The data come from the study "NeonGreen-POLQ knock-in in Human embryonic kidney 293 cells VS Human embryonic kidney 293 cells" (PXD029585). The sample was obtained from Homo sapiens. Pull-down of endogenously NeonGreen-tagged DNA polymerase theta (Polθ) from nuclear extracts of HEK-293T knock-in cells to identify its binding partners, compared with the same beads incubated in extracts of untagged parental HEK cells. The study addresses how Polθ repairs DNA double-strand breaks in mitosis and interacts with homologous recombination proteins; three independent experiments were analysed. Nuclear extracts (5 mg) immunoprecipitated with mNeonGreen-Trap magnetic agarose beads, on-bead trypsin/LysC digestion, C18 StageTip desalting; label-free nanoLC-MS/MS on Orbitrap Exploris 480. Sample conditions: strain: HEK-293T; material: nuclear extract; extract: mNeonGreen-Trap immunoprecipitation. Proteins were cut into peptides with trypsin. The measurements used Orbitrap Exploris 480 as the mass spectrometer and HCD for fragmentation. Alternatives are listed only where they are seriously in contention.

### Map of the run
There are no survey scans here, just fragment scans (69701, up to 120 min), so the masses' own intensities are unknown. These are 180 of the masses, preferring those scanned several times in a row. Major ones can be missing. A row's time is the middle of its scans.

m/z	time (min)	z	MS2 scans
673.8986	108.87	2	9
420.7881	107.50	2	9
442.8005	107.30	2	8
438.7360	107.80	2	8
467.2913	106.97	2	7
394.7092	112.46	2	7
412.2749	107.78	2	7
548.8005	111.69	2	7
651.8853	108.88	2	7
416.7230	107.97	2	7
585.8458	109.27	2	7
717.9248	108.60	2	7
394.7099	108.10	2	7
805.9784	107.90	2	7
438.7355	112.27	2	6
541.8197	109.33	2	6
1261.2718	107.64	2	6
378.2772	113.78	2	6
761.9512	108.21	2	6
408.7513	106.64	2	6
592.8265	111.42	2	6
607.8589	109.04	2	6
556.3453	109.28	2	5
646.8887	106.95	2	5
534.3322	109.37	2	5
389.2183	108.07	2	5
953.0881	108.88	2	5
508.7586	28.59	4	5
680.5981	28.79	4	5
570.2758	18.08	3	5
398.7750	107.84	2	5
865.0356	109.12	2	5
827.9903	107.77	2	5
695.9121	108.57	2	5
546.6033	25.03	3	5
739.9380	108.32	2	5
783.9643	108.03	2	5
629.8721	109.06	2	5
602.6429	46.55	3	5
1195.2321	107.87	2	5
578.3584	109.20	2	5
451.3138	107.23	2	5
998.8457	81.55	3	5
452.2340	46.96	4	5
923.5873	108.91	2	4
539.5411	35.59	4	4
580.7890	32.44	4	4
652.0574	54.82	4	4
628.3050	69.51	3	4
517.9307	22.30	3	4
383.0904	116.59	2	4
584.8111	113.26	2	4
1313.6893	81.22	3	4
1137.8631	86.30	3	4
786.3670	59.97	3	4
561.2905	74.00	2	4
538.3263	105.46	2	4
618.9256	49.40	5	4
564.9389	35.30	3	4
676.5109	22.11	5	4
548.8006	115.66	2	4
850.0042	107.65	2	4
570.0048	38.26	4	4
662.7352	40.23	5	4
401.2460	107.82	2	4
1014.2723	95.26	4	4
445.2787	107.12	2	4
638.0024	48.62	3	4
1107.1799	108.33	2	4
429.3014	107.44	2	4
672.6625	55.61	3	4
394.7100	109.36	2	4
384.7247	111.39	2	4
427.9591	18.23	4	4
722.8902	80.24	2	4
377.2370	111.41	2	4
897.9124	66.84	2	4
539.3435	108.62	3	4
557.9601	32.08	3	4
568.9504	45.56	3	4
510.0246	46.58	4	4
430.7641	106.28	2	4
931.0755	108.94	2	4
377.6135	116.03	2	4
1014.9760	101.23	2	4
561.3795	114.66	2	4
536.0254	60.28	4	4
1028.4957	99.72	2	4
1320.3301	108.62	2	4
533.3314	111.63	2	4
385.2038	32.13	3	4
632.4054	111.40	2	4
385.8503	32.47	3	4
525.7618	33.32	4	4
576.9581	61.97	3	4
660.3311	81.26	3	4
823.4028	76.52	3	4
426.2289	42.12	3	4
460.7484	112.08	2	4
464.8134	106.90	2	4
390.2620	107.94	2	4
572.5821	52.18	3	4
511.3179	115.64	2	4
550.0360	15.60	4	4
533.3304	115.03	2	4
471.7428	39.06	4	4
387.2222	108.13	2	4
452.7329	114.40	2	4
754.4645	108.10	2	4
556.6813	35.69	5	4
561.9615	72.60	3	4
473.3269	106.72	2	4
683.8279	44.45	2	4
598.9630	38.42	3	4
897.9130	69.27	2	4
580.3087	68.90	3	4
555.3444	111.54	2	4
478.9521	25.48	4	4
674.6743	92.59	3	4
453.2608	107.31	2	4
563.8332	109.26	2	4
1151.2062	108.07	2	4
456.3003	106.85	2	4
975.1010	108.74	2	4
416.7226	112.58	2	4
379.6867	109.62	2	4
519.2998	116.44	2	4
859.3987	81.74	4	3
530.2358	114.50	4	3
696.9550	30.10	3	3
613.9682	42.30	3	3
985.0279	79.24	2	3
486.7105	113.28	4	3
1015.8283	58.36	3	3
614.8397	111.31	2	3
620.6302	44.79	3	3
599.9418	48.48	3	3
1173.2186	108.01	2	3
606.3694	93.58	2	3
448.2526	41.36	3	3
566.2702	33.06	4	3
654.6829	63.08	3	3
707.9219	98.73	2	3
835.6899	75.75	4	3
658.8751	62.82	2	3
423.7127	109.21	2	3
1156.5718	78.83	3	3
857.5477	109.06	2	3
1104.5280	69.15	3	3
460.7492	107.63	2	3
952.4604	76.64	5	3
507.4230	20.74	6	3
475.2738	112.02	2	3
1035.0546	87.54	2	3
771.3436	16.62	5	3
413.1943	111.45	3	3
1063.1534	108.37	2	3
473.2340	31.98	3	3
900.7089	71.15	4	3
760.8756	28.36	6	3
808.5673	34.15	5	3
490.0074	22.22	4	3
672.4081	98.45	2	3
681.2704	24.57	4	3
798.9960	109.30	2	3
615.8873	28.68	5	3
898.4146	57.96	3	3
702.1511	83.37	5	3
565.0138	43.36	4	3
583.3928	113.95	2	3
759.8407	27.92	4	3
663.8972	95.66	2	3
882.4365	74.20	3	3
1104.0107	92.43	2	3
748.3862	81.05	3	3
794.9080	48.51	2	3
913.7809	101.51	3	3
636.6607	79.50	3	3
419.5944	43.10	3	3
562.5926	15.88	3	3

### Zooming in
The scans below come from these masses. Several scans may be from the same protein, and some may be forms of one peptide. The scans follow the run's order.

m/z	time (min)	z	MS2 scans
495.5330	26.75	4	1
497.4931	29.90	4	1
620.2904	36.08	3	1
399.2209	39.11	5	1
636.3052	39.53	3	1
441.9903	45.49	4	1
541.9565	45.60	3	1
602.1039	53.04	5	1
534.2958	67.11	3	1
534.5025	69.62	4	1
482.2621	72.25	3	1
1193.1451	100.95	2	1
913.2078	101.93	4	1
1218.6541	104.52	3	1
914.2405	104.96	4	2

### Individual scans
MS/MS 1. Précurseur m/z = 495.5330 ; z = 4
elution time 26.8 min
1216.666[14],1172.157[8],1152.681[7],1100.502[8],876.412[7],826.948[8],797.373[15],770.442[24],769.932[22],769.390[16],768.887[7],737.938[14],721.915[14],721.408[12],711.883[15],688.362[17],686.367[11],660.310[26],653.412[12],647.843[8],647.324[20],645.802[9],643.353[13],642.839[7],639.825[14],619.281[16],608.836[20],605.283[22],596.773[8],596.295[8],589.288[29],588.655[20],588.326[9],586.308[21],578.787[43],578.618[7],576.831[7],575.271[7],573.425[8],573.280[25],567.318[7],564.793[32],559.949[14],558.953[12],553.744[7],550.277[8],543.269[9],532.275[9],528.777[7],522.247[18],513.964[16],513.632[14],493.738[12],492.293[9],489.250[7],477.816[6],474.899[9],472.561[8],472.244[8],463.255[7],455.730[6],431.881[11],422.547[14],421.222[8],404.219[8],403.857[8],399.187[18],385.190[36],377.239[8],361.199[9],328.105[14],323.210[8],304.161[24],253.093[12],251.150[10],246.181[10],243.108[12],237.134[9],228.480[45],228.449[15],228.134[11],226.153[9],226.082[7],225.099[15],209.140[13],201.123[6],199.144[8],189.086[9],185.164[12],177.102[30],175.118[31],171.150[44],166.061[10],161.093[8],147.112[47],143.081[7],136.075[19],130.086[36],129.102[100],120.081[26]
First choice: VVQNPPKPVM[+15.9949]TTRPTAVK, high
Protein: Formin-binding protein 4 (FNBP4, Q8N3X1)
Fragment annotation:
y1-H2O: 129.102
y1: 147.112
a2: 171.150
y1-NH3: 130.086
y14 2+: 769.932
y11 2+: 608.836
y14 3+ isotope: 513.964
y14-CH4SO 2+: 737.938
y11: 1216.666
y14 3+: 513.632
y13 2+ isotope: 721.915
y13 2+: 721.408
y6-H2O: 653.412
y2: 246.181
y15 2+: 826.948
b2: 199.144
y4-NH3 2+: 201.123

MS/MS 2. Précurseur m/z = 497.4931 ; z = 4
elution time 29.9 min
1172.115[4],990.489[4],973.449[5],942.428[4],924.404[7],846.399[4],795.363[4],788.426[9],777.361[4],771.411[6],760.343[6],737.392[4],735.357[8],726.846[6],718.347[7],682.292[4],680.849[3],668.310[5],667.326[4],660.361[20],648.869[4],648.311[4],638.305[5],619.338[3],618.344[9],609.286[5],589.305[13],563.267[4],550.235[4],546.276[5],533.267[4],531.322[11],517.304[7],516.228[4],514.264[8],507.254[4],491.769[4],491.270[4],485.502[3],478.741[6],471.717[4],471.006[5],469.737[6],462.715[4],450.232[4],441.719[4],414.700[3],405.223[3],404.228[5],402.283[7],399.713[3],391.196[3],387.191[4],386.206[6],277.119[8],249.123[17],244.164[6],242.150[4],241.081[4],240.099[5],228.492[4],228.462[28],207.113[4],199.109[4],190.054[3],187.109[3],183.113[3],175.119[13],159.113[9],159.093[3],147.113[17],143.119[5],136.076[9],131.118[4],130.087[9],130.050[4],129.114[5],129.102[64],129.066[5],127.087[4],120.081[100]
First choice: FELQHGTEEQQEEVRK, very high
Protein: Pre-mRNA-processing factor 6 (PRPF6, O94906)
Fragment annotation:
imm(F): 120.081
y1-H2O: 129.102
y5: 660.361
a2: 249.123
y1: 147.113
y4: 531.322
y6: 788.426
y1-NH3: 130.087
y8-H2O 2+: 514.264
b2: 277.119
y12 2+: 735.357
b8-H2O: 924.404
y3: 402.283
y12-NH3 2+: 726.846
y6-NH3: 771.411
y6-NH3 2+: 386.206
y10 2+: 638.305
imm(R): 129.114
b7-H2O: 795.363
internal LQ: 242.150
b8-H2O 2+: 462.715
b8: 942.428
b8 2+: 471.717
y13 3+: 533.267
y7-NH3 2+: 450.232

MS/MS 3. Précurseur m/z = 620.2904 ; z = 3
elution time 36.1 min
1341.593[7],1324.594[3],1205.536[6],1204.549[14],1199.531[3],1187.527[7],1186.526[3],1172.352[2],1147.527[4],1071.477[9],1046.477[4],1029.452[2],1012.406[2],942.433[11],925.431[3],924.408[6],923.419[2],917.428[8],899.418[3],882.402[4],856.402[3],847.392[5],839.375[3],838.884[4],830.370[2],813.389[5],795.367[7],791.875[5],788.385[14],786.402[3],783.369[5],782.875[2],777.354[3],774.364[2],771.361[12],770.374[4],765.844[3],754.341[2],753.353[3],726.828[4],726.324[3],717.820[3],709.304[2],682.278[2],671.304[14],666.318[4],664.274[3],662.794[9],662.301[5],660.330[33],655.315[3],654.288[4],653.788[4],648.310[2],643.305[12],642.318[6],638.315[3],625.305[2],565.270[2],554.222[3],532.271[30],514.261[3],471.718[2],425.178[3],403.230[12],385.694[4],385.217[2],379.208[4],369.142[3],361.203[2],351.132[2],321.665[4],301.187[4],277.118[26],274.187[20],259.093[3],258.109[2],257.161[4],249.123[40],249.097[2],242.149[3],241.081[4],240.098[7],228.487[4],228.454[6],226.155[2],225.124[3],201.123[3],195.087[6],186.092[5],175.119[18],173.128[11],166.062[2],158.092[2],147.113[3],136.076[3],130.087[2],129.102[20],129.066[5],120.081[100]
Compared with scan 2, the neutral mass is about 128.09 Da lighter. The peaks in common include that scan's b2, b8 and b8 2+. Shifted by that mass, divided by the ion's charge: that scan's y3 to 274.187 (y2 here), y4 to 403.230 (y3 here), y5 to 532.271 (y4 here), y6 to 660.330 (y5 here), y12 2+ to 671.304 (y11 2+ here).
First choice: FELQHGTEEQQEEVR, very high
Protein: Pre-mRNA-processing factor 6 (PRPF6, O94906)
Fragment annotation:
imm(F): 120.081
a2: 249.123
y5: 660.330
y4: 532.271
b2: 277.118
y2: 274.187
y1: 175.119
y10: 1204.549
y11 2+: 671.304
y6: 788.385
y6-NH3: 771.361
y3: 403.230
y5-NH3: 643.305
b8: 942.433
b9: 1071.477
y11-NH3 2+: 662.794
y7: 917.428
internal EQ-H2O: 240.098
b7-H2O: 795.367
y10-NH3: 1187.527
y11: 1341.593
internal HG: 195.087
y5-H2O: 642.318
y13 2+: 791.875
y14-H2O 2+: 847.392
y13-NH3 2+: 783.369
y11-H2O 2+: 662.301
b7: 813.389
y9: 1147.527
y6-H2O 2+: 385.694
y5-H2O 2+: 321.665
y8: 1046.477
internal LQH: 379.208
y12-NH3 2+: 726.828
internal EE-H2O: 241.081
y2-NH3: 257.161
y6-H2O: 770.374
b10: 1199.531
internal EE: 259.093
b5: 655.315
internal LQ: 242.149
y4-H2O: 514.261
y14 2+: 856.402
y7-H2O: 899.418
y12-H2O 2+: 726.324
y10-H2O: 1186.526
internal HGTE: 425.178
y3-H2O: 385.217
internal EQ: 258.109
y8-NH3: 1029.452
b8 2+: 471.718
y13-H2O 2+: 782.875
y1-NH3: 158.092

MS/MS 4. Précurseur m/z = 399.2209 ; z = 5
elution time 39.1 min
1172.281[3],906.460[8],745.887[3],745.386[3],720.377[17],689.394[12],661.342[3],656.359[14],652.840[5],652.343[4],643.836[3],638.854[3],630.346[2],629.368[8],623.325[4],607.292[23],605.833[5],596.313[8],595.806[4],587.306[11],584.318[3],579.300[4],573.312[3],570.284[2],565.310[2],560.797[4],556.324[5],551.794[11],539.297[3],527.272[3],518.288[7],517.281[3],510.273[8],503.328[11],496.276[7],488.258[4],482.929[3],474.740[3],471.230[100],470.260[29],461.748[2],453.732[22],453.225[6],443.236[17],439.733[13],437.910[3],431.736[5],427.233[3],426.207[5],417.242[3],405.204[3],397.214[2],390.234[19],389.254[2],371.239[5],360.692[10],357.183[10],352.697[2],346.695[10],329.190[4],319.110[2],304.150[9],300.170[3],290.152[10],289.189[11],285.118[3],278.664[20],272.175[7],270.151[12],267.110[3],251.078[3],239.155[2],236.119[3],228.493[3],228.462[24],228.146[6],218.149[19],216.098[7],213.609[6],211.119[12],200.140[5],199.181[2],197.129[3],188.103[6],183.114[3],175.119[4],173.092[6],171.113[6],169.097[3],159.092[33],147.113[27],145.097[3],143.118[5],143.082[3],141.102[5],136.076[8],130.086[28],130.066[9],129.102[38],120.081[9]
First choice: ARENIPTDRHIWITAAK, very high
Protein: Pre-mRNA-processing factor 6 (PRPF6, O94906)
Fragment annotation:
b4: 471.230
y1-H2O: 129.102
imm(W): 159.092
y12 3+: 470.260
y1-NH3: 130.086
y1: 147.113
internal PTDRH: 607.292
y2: 218.149
y4: 390.234
internal PTDRHI: 720.377
a4: 443.236
y11 2+: 656.359
b2-NH3: 211.119
y6: 689.394
y3: 289.189
y5: 503.328
b3: 357.183
internal IW-CO: 272.175
b2: 228.146
b4-H2O: 453.225
internal TA: 173.092
y2-H2O: 200.140
b11 2+ isotope: 652.840
y10 2+: 605.833
b11 2+: 652.343
a3: 329.190
b10 2+: 595.806
y11 3+: 437.910
b5: 584.318
internal IW: 300.170
internal AA: 143.082
y3 2+: 145.097
b11-NH3 2+: 643.836
b4 2+: 236.119
b12 2+ isotope: 745.887
b12 2+: 745.386
b9 2+: 527.272

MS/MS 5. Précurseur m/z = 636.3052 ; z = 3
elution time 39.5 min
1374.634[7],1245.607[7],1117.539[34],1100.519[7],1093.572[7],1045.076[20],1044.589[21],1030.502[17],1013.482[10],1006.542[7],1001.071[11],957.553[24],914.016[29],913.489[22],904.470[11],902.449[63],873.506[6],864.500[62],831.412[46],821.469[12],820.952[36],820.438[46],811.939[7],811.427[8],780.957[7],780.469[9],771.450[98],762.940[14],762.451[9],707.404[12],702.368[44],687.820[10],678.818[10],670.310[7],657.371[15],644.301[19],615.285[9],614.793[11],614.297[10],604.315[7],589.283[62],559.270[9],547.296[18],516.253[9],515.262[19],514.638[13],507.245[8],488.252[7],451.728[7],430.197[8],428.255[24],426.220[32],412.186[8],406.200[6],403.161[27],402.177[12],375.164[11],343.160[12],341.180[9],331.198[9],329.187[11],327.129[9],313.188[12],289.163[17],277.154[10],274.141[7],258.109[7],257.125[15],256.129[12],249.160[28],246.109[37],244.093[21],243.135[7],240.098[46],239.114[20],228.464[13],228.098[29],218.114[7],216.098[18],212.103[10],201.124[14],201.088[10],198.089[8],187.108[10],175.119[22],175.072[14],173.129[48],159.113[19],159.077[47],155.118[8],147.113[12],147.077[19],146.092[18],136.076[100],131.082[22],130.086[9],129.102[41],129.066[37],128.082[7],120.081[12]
First choice: QQYIEQSQAEIYHNR, very high
Protein: Complex I assembly factor TIMMDC1, mitochondrial (TIMMDC1, Q9NPL8)
Fragment annotation:
imm(Y): 136.076
y7: 902.449
y4: 589.283
y6: 831.412
b2-NH3: 240.098
y5: 702.368
y9: 1117.539
y3: 426.220
b3-NH3: 403.161
y1: 175.119
b2-H2O: 239.114
b5-H2O: 644.301
b4-H2O: 515.262
y2: 289.163
y8: 1030.502
b2: 257.125
b3-H2O: 402.177
y10-NH3 2+: 614.793
y10-H2O 2+: 614.297
y11-H2O 2+: 678.818
y8-NH3: 1013.482
y11 2+: 687.820
y9 2+: 559.270
y8-NH3 2+: 507.245
y9-NH3: 1100.519
y11: 1374.634
y7 2+: 451.728
y10: 1245.607
internal YIE: 406.200

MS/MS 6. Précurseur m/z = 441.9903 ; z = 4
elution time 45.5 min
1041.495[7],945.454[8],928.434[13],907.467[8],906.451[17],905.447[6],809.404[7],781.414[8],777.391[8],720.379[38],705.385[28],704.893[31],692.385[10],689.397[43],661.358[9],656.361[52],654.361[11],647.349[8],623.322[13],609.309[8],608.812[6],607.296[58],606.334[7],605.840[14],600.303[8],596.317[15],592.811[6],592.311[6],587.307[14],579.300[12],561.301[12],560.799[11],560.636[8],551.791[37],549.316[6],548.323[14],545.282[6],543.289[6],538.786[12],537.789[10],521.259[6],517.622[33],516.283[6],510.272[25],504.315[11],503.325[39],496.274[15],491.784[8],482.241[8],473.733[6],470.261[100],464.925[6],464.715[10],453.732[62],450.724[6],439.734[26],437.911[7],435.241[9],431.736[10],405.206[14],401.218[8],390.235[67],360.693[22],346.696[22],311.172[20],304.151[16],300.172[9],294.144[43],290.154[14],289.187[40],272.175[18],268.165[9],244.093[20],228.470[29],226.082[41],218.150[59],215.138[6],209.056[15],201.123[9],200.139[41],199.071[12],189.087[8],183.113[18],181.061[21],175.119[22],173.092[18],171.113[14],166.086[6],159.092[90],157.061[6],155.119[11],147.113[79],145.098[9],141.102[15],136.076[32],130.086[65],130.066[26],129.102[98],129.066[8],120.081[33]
Against scan 4, this peptide measures about 227.14 Da lighter. The peaks in common include scan 4's y3 2+, y4, y5, y6, y10 2+, y11 2+, y11 3+ and y12 3+. Moved by the same mass, divided by the ion's charge: scan 4's b4 to 244.093 (b2 here), b10 2+ to 482.241 (b8 2+ here), b11 2+ to 538.786 (b9 2+ here).
First choice: ENIPTDRHIWITAAK, very high
Protein: Pre-mRNA-processing factor 6 (PRPF6, O94906)
Fragment annotation:
y12 3+: 470.261
y1-H2O: 129.102
imm(W): 159.092
y1: 147.113
y4: 390.235
y1-NH3: 130.086
y2: 218.150
internal PTDRH: 607.296
y11 2+: 656.361
y6: 689.397
b2-H2O: 226.082
y2-H2O: 200.139
y3: 289.187
y5: 503.325
internal PTDRHI: 720.379
y12 2+: 704.893
b2: 244.093
y10 2+: 605.840
y9 2+: 548.323
b9 2+: 538.786
y2-NH3: 201.123
y3 2+: 145.098
internal WIT: 401.218
b8-H2O: 945.454
b8 2+: 482.241
y11-H2O 2+: 647.349
y11 3+: 437.911

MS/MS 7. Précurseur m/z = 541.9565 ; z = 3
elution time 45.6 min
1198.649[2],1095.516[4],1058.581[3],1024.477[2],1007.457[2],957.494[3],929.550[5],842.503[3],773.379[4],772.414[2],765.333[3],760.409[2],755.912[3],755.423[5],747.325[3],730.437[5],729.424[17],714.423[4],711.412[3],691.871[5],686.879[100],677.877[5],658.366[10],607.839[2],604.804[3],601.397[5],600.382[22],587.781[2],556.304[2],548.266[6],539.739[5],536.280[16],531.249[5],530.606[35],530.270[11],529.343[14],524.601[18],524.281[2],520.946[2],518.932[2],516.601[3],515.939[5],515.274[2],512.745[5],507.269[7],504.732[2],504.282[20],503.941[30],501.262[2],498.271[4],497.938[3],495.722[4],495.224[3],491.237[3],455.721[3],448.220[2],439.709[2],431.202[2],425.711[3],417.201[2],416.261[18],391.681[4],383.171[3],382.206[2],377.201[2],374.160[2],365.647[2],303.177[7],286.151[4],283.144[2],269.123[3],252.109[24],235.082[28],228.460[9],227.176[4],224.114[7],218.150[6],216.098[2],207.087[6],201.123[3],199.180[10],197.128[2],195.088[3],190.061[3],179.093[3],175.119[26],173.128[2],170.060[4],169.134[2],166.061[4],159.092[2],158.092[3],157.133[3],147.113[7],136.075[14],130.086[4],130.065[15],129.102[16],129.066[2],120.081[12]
First choice: NHGTRESLEALLQR, very high
Protein: Pre-mRNA-processing factor 6 (PRPF6, O94906)
Fragment annotation:
y12 2+: 686.879
y13 3+: 503.941
b2-NH3: 235.082
y1: 175.119
b2: 252.109
y5: 600.382
y3: 416.261
y6: 729.424
prec-NH3 3+: 536.280
y4: 529.343
internal LL-CO: 199.180
y11 2+: 658.366
y2: 303.177
a2: 224.114
b10 2+: 548.266
y8: 929.550
b9 2+: 512.745
y12-H2O 2+: 677.877
y2-NH3: 286.151
internal LL: 227.176
b10: 1095.516
b7 2+: 391.681
b7-NH3 2+: 383.171
b7-NH3: 765.333
y6-H2O: 711.412
y1-NH3: 158.092
y9: 1058.581
y7: 842.503
internal HG: 195.088
b11 2+: 604.804
internal SL: 201.123
internal SL-CO: 173.128
b9: 1024.477
b8 2+: 448.220
b8-NH3 2+: 439.709
b9-NH3: 1007.457
y10 2+: 607.839

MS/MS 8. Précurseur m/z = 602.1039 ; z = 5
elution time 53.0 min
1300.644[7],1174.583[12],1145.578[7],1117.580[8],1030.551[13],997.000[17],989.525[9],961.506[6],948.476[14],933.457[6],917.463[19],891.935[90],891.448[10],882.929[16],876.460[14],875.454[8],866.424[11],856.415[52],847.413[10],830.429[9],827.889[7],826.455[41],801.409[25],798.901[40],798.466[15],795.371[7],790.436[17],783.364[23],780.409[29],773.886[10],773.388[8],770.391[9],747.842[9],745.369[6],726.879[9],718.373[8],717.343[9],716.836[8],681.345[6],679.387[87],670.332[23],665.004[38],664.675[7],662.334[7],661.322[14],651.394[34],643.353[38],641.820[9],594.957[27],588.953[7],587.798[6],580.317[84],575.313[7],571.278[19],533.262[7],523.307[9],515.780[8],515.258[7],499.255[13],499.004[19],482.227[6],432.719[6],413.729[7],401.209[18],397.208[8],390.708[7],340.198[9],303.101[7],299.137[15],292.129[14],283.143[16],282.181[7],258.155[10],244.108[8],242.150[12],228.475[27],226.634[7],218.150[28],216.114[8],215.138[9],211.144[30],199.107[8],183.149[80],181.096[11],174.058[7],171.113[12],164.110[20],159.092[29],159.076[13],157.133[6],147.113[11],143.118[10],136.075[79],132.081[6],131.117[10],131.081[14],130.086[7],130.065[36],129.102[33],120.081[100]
First choice: LQVTEHLPEKIESSLQEDEPENDAKK, low
Protein: Complex I assembly factor TIMMDC1, mitochondrial (TIMMDC1, Q9NPL8), if the peptide is right
Fragment annotation:
y1-H2O: 129.102
y7: 801.409
y7 2+: 401.209
b2: 242.150
y1: 147.113
y14 2+: 795.371
y1-NH3: 130.086
y5: 575.313

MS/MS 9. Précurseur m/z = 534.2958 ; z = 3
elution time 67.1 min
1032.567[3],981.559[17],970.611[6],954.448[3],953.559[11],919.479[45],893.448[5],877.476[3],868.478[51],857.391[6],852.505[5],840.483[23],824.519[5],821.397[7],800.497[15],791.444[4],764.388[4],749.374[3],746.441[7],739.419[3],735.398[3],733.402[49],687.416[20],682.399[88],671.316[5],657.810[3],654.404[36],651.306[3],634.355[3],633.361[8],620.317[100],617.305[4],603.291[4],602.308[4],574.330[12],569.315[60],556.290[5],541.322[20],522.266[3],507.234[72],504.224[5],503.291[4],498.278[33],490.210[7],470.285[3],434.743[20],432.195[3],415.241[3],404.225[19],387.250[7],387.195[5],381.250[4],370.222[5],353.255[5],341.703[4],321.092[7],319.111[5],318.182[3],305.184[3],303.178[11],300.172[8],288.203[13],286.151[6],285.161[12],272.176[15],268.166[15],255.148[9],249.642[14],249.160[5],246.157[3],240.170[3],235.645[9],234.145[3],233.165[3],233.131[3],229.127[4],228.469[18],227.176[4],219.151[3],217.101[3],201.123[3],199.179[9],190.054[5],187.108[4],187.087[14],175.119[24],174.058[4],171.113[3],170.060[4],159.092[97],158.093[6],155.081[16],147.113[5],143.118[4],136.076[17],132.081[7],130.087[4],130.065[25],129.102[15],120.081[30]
First choice: RVNQAIWLLCTGAR, very high
Protein: Small ribosomal subunit protein uS7 (RPS5, P46782)
Fragment annotation:
y6: 620.317
imm(W): 159.092
b6: 682.399
y5: 507.234
b5: 569.315
b7: 868.478
y7: 733.402
y8: 919.479
a6: 654.404
b4: 498.278
b2-NH3 2+: 120.081
y1: 175.119
a7: 840.483
b7 2+: 434.743
a5: 541.322
y4: 404.225
b8: 981.559
internal IW-CO: 272.176
b4 2+: 249.642
b5 2+: 285.161
y3: 303.178
internal LL-CO: 199.179
internal IW: 300.172
y5-NH3: 490.210
y3-NH3: 286.151
y1-NH3: 158.093
b3: 370.222
y4-NH3: 387.195
y6-H2O: 602.308
y6-NH3: 603.291
internal LL: 227.176
b6 2+: 341.703
y2-NH3: 229.127
internal LC: 217.101
y9: 1032.567
a4: 470.285
y2: 246.157

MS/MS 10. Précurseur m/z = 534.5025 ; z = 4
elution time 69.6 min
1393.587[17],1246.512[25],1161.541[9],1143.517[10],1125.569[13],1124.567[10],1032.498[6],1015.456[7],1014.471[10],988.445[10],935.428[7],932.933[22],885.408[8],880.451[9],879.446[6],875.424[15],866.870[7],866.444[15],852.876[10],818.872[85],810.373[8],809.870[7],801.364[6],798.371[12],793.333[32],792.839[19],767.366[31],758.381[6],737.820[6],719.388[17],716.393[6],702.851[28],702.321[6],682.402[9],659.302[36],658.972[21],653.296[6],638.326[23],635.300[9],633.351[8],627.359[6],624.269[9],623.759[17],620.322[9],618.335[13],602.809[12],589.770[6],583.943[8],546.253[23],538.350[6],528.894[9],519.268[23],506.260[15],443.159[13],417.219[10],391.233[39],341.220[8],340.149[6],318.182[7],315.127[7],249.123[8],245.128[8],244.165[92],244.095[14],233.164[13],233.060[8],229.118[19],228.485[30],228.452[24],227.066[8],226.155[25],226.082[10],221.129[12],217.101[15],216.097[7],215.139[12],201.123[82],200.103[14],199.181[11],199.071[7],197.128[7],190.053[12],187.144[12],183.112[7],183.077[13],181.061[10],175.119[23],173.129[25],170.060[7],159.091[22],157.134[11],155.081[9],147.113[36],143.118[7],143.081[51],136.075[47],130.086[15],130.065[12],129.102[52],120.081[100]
First choice: AAQDLCEEALRHYEDFPK, very high
Protein: Pre-mRNA-processing factor 6 (PRPF6, O94906)
Fragment annotation:
imm(F): 120.081
y2: 244.165
y13 2+: 818.872
internal DL-CO: 201.123
y1-H2O: 129.102
b2: 143.081
imm(Y): 136.075
y3: 391.233
y1: 147.113
y12 2+: 767.366
y11 2+: 702.851
y2-H2O: 226.155
y10 2+: 638.326
y13 3+: 546.253
y15 2+: 932.933
internal DL: 229.118
internal LC: 217.101
y4: 506.260
y14 2+: 875.424
y1-NH3: 130.086
internal QD: 244.095
internal AQ: 200.103
y6: 798.371
y9 2+: 602.809
y16-NH3 2+: 988.445
y5: 635.300
y13-NH3 2+: 810.373
internal CE: 233.060
internal FP: 245.128
y14 3+: 583.943
internal QD-CO: 216.097
y13-H2O 2+: 809.870
y7: 935.428

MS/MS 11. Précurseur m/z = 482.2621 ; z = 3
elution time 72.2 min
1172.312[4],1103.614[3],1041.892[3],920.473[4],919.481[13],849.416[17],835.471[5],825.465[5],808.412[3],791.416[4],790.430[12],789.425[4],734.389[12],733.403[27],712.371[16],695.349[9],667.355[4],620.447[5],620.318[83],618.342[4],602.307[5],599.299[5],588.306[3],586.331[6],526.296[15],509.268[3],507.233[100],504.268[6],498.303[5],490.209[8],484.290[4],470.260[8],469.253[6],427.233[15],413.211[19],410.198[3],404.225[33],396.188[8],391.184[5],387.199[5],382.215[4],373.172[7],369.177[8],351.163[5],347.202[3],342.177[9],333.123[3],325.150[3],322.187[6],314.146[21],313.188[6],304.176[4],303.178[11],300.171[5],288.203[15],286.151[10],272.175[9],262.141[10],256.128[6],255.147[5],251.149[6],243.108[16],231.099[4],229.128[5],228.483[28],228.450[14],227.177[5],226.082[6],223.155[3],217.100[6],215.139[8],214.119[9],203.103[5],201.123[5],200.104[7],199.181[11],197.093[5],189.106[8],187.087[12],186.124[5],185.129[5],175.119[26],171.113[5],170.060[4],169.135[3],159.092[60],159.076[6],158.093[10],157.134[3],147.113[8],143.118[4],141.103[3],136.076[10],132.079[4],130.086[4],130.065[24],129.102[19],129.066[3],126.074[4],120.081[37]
Against scan 9, this peptide measures about 156.10 Da lighter. The peaks in common include scan 9's y1, y3, y4, y5, y6, y7 and y8. Shifted by that mass: that scan's b3 to 214.119 (b2 here), b4 to 342.177 (b3 here), b5 to 413.211 (b4 here), b6 to 526.296 (b5 here), b7 to 712.371 (b6 here).
First choice: VNQAIWLLCTGAR, very high
Protein: Small ribosomal subunit protein uS7 (RPS5, P46782)
Fragment annotation:
y5: 507.233
y6: 620.318
imm(W): 159.092
y4: 404.225
y7: 733.403
y1: 175.119
internal NQA: 314.146
b4: 413.211
b6: 712.371
internal NQ: 243.108
internal NQAI: 427.233
b5: 526.296
y8: 919.481
y3: 303.178
internal LL-CO: 199.181
y1-NH3: 158.093
y3-NH3: 286.151
b3: 342.177
b6-NH3: 695.349
internal IW-CO: 272.175
b2: 214.119
y5-NH3: 490.209
internal LC-CO: 189.106
b4-NH3: 396.188
internal QA: 200.104
internal QAI: 313.188
internal LC: 217.100
internal TG: 159.076
y2-NH3: 229.128
a2: 186.124
internal LL: 227.177
internal IW: 300.171
b7: 825.465
b2-NH3: 197.093
a5: 498.303
internal AI: 185.129
y4-NH3: 387.199
y6-H2O: 602.307
internal AIWL: 484.290
internal GA: 129.066
internal CTGA: 333.123
internal AI-CO: 157.134
b5-NH3: 509.268
b3-NH3: 325.150

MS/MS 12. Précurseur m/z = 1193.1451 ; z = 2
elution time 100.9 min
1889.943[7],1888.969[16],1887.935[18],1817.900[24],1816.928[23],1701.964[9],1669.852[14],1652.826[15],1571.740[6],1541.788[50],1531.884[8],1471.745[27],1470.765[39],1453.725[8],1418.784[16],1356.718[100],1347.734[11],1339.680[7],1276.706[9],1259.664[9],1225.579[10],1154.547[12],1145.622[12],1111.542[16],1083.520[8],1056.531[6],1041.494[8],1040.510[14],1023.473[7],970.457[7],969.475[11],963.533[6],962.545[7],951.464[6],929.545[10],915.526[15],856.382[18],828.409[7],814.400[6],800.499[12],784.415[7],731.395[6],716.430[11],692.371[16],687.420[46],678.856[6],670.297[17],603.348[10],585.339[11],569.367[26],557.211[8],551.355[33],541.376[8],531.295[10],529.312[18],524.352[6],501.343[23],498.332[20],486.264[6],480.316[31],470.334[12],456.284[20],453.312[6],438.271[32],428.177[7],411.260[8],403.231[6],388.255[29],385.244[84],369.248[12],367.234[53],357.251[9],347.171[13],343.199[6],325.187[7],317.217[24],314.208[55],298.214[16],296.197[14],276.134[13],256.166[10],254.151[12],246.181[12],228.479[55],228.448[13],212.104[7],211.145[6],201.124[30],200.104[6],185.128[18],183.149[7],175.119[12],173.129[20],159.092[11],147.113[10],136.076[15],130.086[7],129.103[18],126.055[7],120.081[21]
First choice: SILALAFQANPNSEEIWLAAVK, very high
Protein: Pre-mRNA-processing factor 6 (PRPF6, O94906)
Fragment annotation:
y12: 1356.718
b4: 385.244
b3: 314.208
b4-H2O: 367.234
y14: 1541.788
y6: 687.420
y13: 1470.765
b6-H2O: 551.355
b5-H2O: 480.316
b2: 201.124
y4: 388.255
b6: 569.367
y3: 317.217
y5: 501.343
y16: 1816.928
imm(F): 120.081
a2: 173.129
b5: 498.332
y1-H2O: 129.103
internal LA: 185.128
y17: 1887.935
internal ILA: 298.214
y15-NH3: 1652.826
b9: 915.526
b3-H2O: 296.197
y15: 1669.852
internal FQ: 276.134
internal AFQ: 347.171
y7: 800.499
a5: 470.334
y10: 1145.622
internal LALA: 369.248
y2: 246.181
imm(W): 159.092
b7: 716.430
y8: 929.545
y1: 147.113
internal ALA: 256.166
a4: 357.251
y11: 1259.664
y13-NH3: 1453.725
y1-NH3: 130.086
internal NP: 212.104
y12-NH3: 1339.680
internal PNSE: 428.177
internal ALAF: 403.231
internal QA: 200.104
y12 2+: 678.856

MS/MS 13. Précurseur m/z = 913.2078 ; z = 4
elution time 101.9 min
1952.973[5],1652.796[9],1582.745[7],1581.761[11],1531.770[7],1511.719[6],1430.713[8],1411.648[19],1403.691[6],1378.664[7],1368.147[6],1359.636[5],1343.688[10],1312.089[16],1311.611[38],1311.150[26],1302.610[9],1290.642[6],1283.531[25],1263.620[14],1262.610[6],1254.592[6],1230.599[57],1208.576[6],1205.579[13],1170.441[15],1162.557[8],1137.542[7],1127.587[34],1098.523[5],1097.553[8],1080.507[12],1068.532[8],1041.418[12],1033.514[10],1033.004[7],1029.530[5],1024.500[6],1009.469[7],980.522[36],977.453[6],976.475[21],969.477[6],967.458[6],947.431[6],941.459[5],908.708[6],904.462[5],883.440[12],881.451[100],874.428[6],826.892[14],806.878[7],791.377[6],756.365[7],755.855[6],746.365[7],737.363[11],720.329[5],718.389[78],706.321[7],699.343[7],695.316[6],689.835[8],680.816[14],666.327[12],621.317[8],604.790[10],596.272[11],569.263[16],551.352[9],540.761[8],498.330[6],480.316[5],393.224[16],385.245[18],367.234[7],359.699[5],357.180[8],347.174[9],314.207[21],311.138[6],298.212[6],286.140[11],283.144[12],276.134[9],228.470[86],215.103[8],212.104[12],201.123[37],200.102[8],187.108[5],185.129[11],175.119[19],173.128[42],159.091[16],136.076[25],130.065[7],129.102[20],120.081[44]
Against scan 12, the neutral mass is about 1264.53 Da heavier. The peaks in common include scan 12's b2, b3, b4 and b5. Shifted by that mass: that scan's y1 to 1411.648 (y11 here), y3 to 1581.761 (y13 here), y4 to 1652.796 (y14 here).
First choice: SILALAFQANPNSEEIWLAAVKLESENDEYER, very high
Protein: Pre-mRNA-processing factor 6 (PRPF6, O94906)
Fragment annotation:
imm(F): 120.081
a2: 173.128
b2: 201.123
imm(Y): 136.076
y10: 1283.531
y16 2+: 976.475
b3: 314.207
y11: 1411.648
y1: 175.119
b4: 385.245
imm(W): 159.091
y9: 1170.441
y14 2+: 826.892
y20 2+: 1205.579
y8: 1041.418
y15 2+: 883.440
y13: 1581.761
y4: 596.272
y17 2+ isotope: 1033.514
internal AFQ: 347.174
y22-NH3 2+: 1302.610
b6-H2O: 551.352
y14: 1652.796
y18 2+: 1097.553
b4-H2O: 367.234
y17 2+: 1033.004
y11 2+: 706.321
b5: 498.330
y23 2+: 1368.147
y13 2+: 791.377
y16-H2O 2+: 967.458
y17-NH3 2+: 1024.500
y22 3+: 874.428
y12 2+: 755.855
y21 2+: 1262.610
internal ILA: 298.212
prec-H2O 4+: 908.708
b5-H2O: 480.316
y23-NH3 2+: 1359.636
Likely interfering peptide: YFAGNLASGGAAGATSLCFVYPLDFAR/3 at m/z 913.78, with b2 311.138, y3 393.224, b6 666.327, y6 718.389, b7 737.363, y7 881.451, y8 980.522, b12 1080.507, y9 1127.587, b13 1137.542, b14 1208.576, y10 1230.599, y11 1343.688, y12 1430.713, y13 1531.770

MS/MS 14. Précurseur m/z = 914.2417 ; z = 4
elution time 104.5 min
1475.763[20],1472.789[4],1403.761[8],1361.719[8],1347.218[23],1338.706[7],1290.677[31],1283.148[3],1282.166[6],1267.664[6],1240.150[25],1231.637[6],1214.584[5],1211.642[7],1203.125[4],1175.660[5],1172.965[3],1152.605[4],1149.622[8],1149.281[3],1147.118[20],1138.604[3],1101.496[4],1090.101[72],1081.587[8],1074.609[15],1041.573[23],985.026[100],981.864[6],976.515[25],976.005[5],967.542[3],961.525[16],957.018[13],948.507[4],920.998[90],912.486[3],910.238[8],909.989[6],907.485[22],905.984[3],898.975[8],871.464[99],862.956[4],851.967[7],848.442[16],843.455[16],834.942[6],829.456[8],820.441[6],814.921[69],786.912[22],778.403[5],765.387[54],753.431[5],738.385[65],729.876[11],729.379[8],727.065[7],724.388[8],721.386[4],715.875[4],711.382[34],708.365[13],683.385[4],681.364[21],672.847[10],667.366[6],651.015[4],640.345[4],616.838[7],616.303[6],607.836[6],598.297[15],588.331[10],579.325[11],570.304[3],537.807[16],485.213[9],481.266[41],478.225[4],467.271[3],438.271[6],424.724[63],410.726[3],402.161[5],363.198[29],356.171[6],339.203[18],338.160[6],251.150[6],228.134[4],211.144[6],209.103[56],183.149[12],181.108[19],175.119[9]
First choice: HAFEIIHLLTGENPLQVLVNAIINSGPREDSTR, very high
Protein: Small ribosomal subunit protein uS7 (RPS5, P46782)
Fragment annotation:
y18 2+: 985.026
y16 2+: 871.464
y17 2+: 920.998
y20 2+: 1090.101
y15 2+: 814.921
b13 2+: 738.385
b7 2+: 424.724
b2: 209.103
y14 2+: 765.387
b8 2+: 481.266
b6: 711.382
y24 2+: 1290.677
y3: 363.198
y23 2+: 1240.150
y18-NH3 2+: 976.515
y25 2+: 1347.218
y19 2+: 1041.573
b16 2+: 907.485
b14 2+: 786.912
b12 2+: 681.364
y21 2+: 1147.118
b13: 1475.763
a2: 181.108
internal PLQ: 339.203
b8: 961.525
b9 2+: 537.807
b7: 848.442
b15 2+: 843.455
b5: 598.297
b9: 1074.609
b17 2+: 957.018
y13 2+: 708.365
internal PL-CO: 183.149
b10-H2O 2+: 579.325
b13-NH3 2+: 729.876
b10 2+: 588.331
y12 2+: 672.847
y1: 175.119
b4: 485.213
b12: 1361.719
y26 2+: 1403.761
b13-H2O 2+: 729.379
y20-NH3 2+: 1081.587
y31 3+ isotope: 1149.622
prec-NH3 4+ isotope: 910.238
b16-NH3 2+: 898.975
b11 2+: 616.838
y20 3+: 727.065
y22 2+: 1211.642
y25-NH3 2+: 1338.706
y24-NH3 2+: 1282.166
internal PL: 211.144
internal IH: 251.150
a7: 820.441
b15-NH3 2+: 834.942
b3-H2O: 338.160
internal PLQV: 438.271
y23-NH3 2+: 1231.637
y11 2+: 616.303
prec-NH3 4+: 909.989
b3: 356.171
b11-H2O 2+: 607.836
y27 3+: 981.864
b10: 1175.660
y11-NH3: 1214.584
internal TGEN: 402.161
b14-NH3 2+: 778.403
y10-NH3: 1101.496
a6: 683.385
y4: 478.225
y16-NH3 2+: 862.956
internal QV: 228.134
b17-NH3 2+: 948.507
y22-NH3 2+: 1203.125
y21-NH3 2+: 1138.604
y17-NH3 2+: 912.486
y31 3+: 1149.281
a5: 570.304
y32 3+: 1172.965

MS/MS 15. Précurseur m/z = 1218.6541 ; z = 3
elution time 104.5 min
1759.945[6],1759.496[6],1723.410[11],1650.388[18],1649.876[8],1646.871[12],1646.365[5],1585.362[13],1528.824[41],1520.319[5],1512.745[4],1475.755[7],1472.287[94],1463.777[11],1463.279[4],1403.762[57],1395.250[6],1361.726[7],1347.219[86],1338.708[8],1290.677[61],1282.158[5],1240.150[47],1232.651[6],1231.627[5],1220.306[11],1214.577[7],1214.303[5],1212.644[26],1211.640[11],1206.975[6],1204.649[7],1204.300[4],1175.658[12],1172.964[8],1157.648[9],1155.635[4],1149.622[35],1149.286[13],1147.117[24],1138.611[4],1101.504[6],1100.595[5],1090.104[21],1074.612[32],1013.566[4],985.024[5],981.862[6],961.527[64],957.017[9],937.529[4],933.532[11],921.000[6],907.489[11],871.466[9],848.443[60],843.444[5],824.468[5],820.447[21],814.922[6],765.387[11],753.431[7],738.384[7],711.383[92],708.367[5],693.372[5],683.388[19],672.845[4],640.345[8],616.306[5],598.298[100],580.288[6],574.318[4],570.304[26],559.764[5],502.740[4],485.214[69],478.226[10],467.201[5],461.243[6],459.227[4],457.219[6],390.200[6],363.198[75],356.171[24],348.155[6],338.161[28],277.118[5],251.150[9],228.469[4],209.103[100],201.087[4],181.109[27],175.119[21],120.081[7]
Same neutral mass as scan 14, in a different charge state and at about the same time. Recurring here: that scan's y21 2+, y22 2+, y23 2+, y24 2+, y25 2+, y26 2+, y31 3+ and y32 3+.
First choice: HAFEIIHLLTGENPLQVLVNAIINSGPREDSTR, very high
Protein: Small ribosomal subunit protein uS7 (RPS5, P46782)
Fragment annotation:
b2: 209.103
b5: 598.298
y27 2+: 1472.287
b6: 711.383
y25 2+: 1347.219
y3: 363.198
b4: 485.214
b8: 961.527
y24 2+: 1290.677
b7: 848.443
y26 2+: 1403.762
y23 2+: 1240.150
y28 2+: 1528.824
y31 3+ isotope: 1149.622
b9: 1074.612
b3-H2O: 338.161
a2: 181.109
prec-H2O 3+: 1212.644
a5: 570.304
y21 2+: 1147.117
b3: 356.171
a7: 820.447
y1: 175.119
y20 2+: 1090.104
a6: 683.388
y30 2+ isotope: 1650.388
y31 3+: 1149.286
y29 2+: 1585.362
b10: 1175.658
b30 2+ isotope: 1646.871
y31 2+: 1723.410
y14 2+: 765.387
a8: 933.532
y27-NH3 2+: 1463.777
b16 2+: 907.489
y22 2+: 1211.640
y4: 478.226
internal IH: 251.150
y16 2+: 871.466
b17 2+: 957.017
b10-H2O: 1157.648
y30 2+: 1649.876
y25-NH3 2+: 1338.708
y32 3+: 1172.964
y11-NH3: 1214.577
b13: 1475.755
b13 2+: 738.384
imm(F): 120.081
b12: 1361.726
a4: 457.219
y15 2+: 814.922
y10-NH3: 1101.504
internal AFE: 348.155
y26-NH3 2+: 1395.250
y17 2+: 921.000
internal FEI: 390.200
internal AFEI: 461.243
b5-H2O: 580.288
b30 2+: 1646.365
y11 2+: 616.306
y13 2+: 708.367
internal FE: 277.118
y10 2+: 559.764
y24-NH3 2+: 1282.158
y28-NH3 2+: 1520.319
b4-H2O: 467.201
y18 2+: 985.024
b6-H2O: 693.372
y14-NH3: 1512.745
y9 2+: 502.740
y27-H2O 2+: 1463.279
b21 2+: 1155.635
y21-NH3 2+: 1138.611
y12 2+: 672.845
b18 2+: 1013.566
y8 2+: 459.227

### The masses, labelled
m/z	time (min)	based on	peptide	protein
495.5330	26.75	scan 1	VVQNPPKPVM[+15.9949]TTRPTAVK	FNBP4
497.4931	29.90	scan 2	FELQHGTEEQQEEVRK	PRPF6
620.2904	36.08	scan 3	FELQHGTEEQQEEVR	PRPF6
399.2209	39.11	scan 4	ARENIPTDRHIWITAAK	PRPF6
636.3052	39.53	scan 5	QQYIEQSQAEIYHNR	TIMMDC1
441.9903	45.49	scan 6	ENIPTDRHIWITAAK	PRPF6
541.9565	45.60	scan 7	NHGTRESLEALLQR	PRPF6
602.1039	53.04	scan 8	LQVTEHLPEKIESSLQEDEPENDAKK (uncertain)	TIMMDC1, if the peptide is right
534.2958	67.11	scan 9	RVNQAIWLLCTGAR	RPS5
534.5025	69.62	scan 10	AAQDLCEEALRHYEDFPK	PRPF6
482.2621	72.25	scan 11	VNQAIWLLCTGAR	RPS5
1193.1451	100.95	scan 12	SILALAFQANPNSEEIWLAAVK	PRPF6
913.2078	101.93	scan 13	SILALAFQANPNSEEIWLAAVKLESENDEYER	PRPF6
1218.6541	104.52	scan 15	HAFEIIHLLTGENPLQVLVNAIINSGPREDSTR	RPS5
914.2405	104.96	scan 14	HAFEIIHLLTGENPLQVLVNAIINSGPREDSTR	RPS5

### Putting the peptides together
- Scans 2, 3, 4, 6, 7, 10, 12 and 13: 8 peptides of Pre-mRNA-processing factor 6 (PRPF6, O94906). These scans cover residues 456-472, 586-599, 629-660, 693-710 and 884-899 of its 941 residues.
- Scans 9, 11, 14 and 15: 3 peptides of Small ribosomal subunit protein uS7 (RPS5, P46782). These scans cover residues 95-127 and 146-159 of its 204 residues.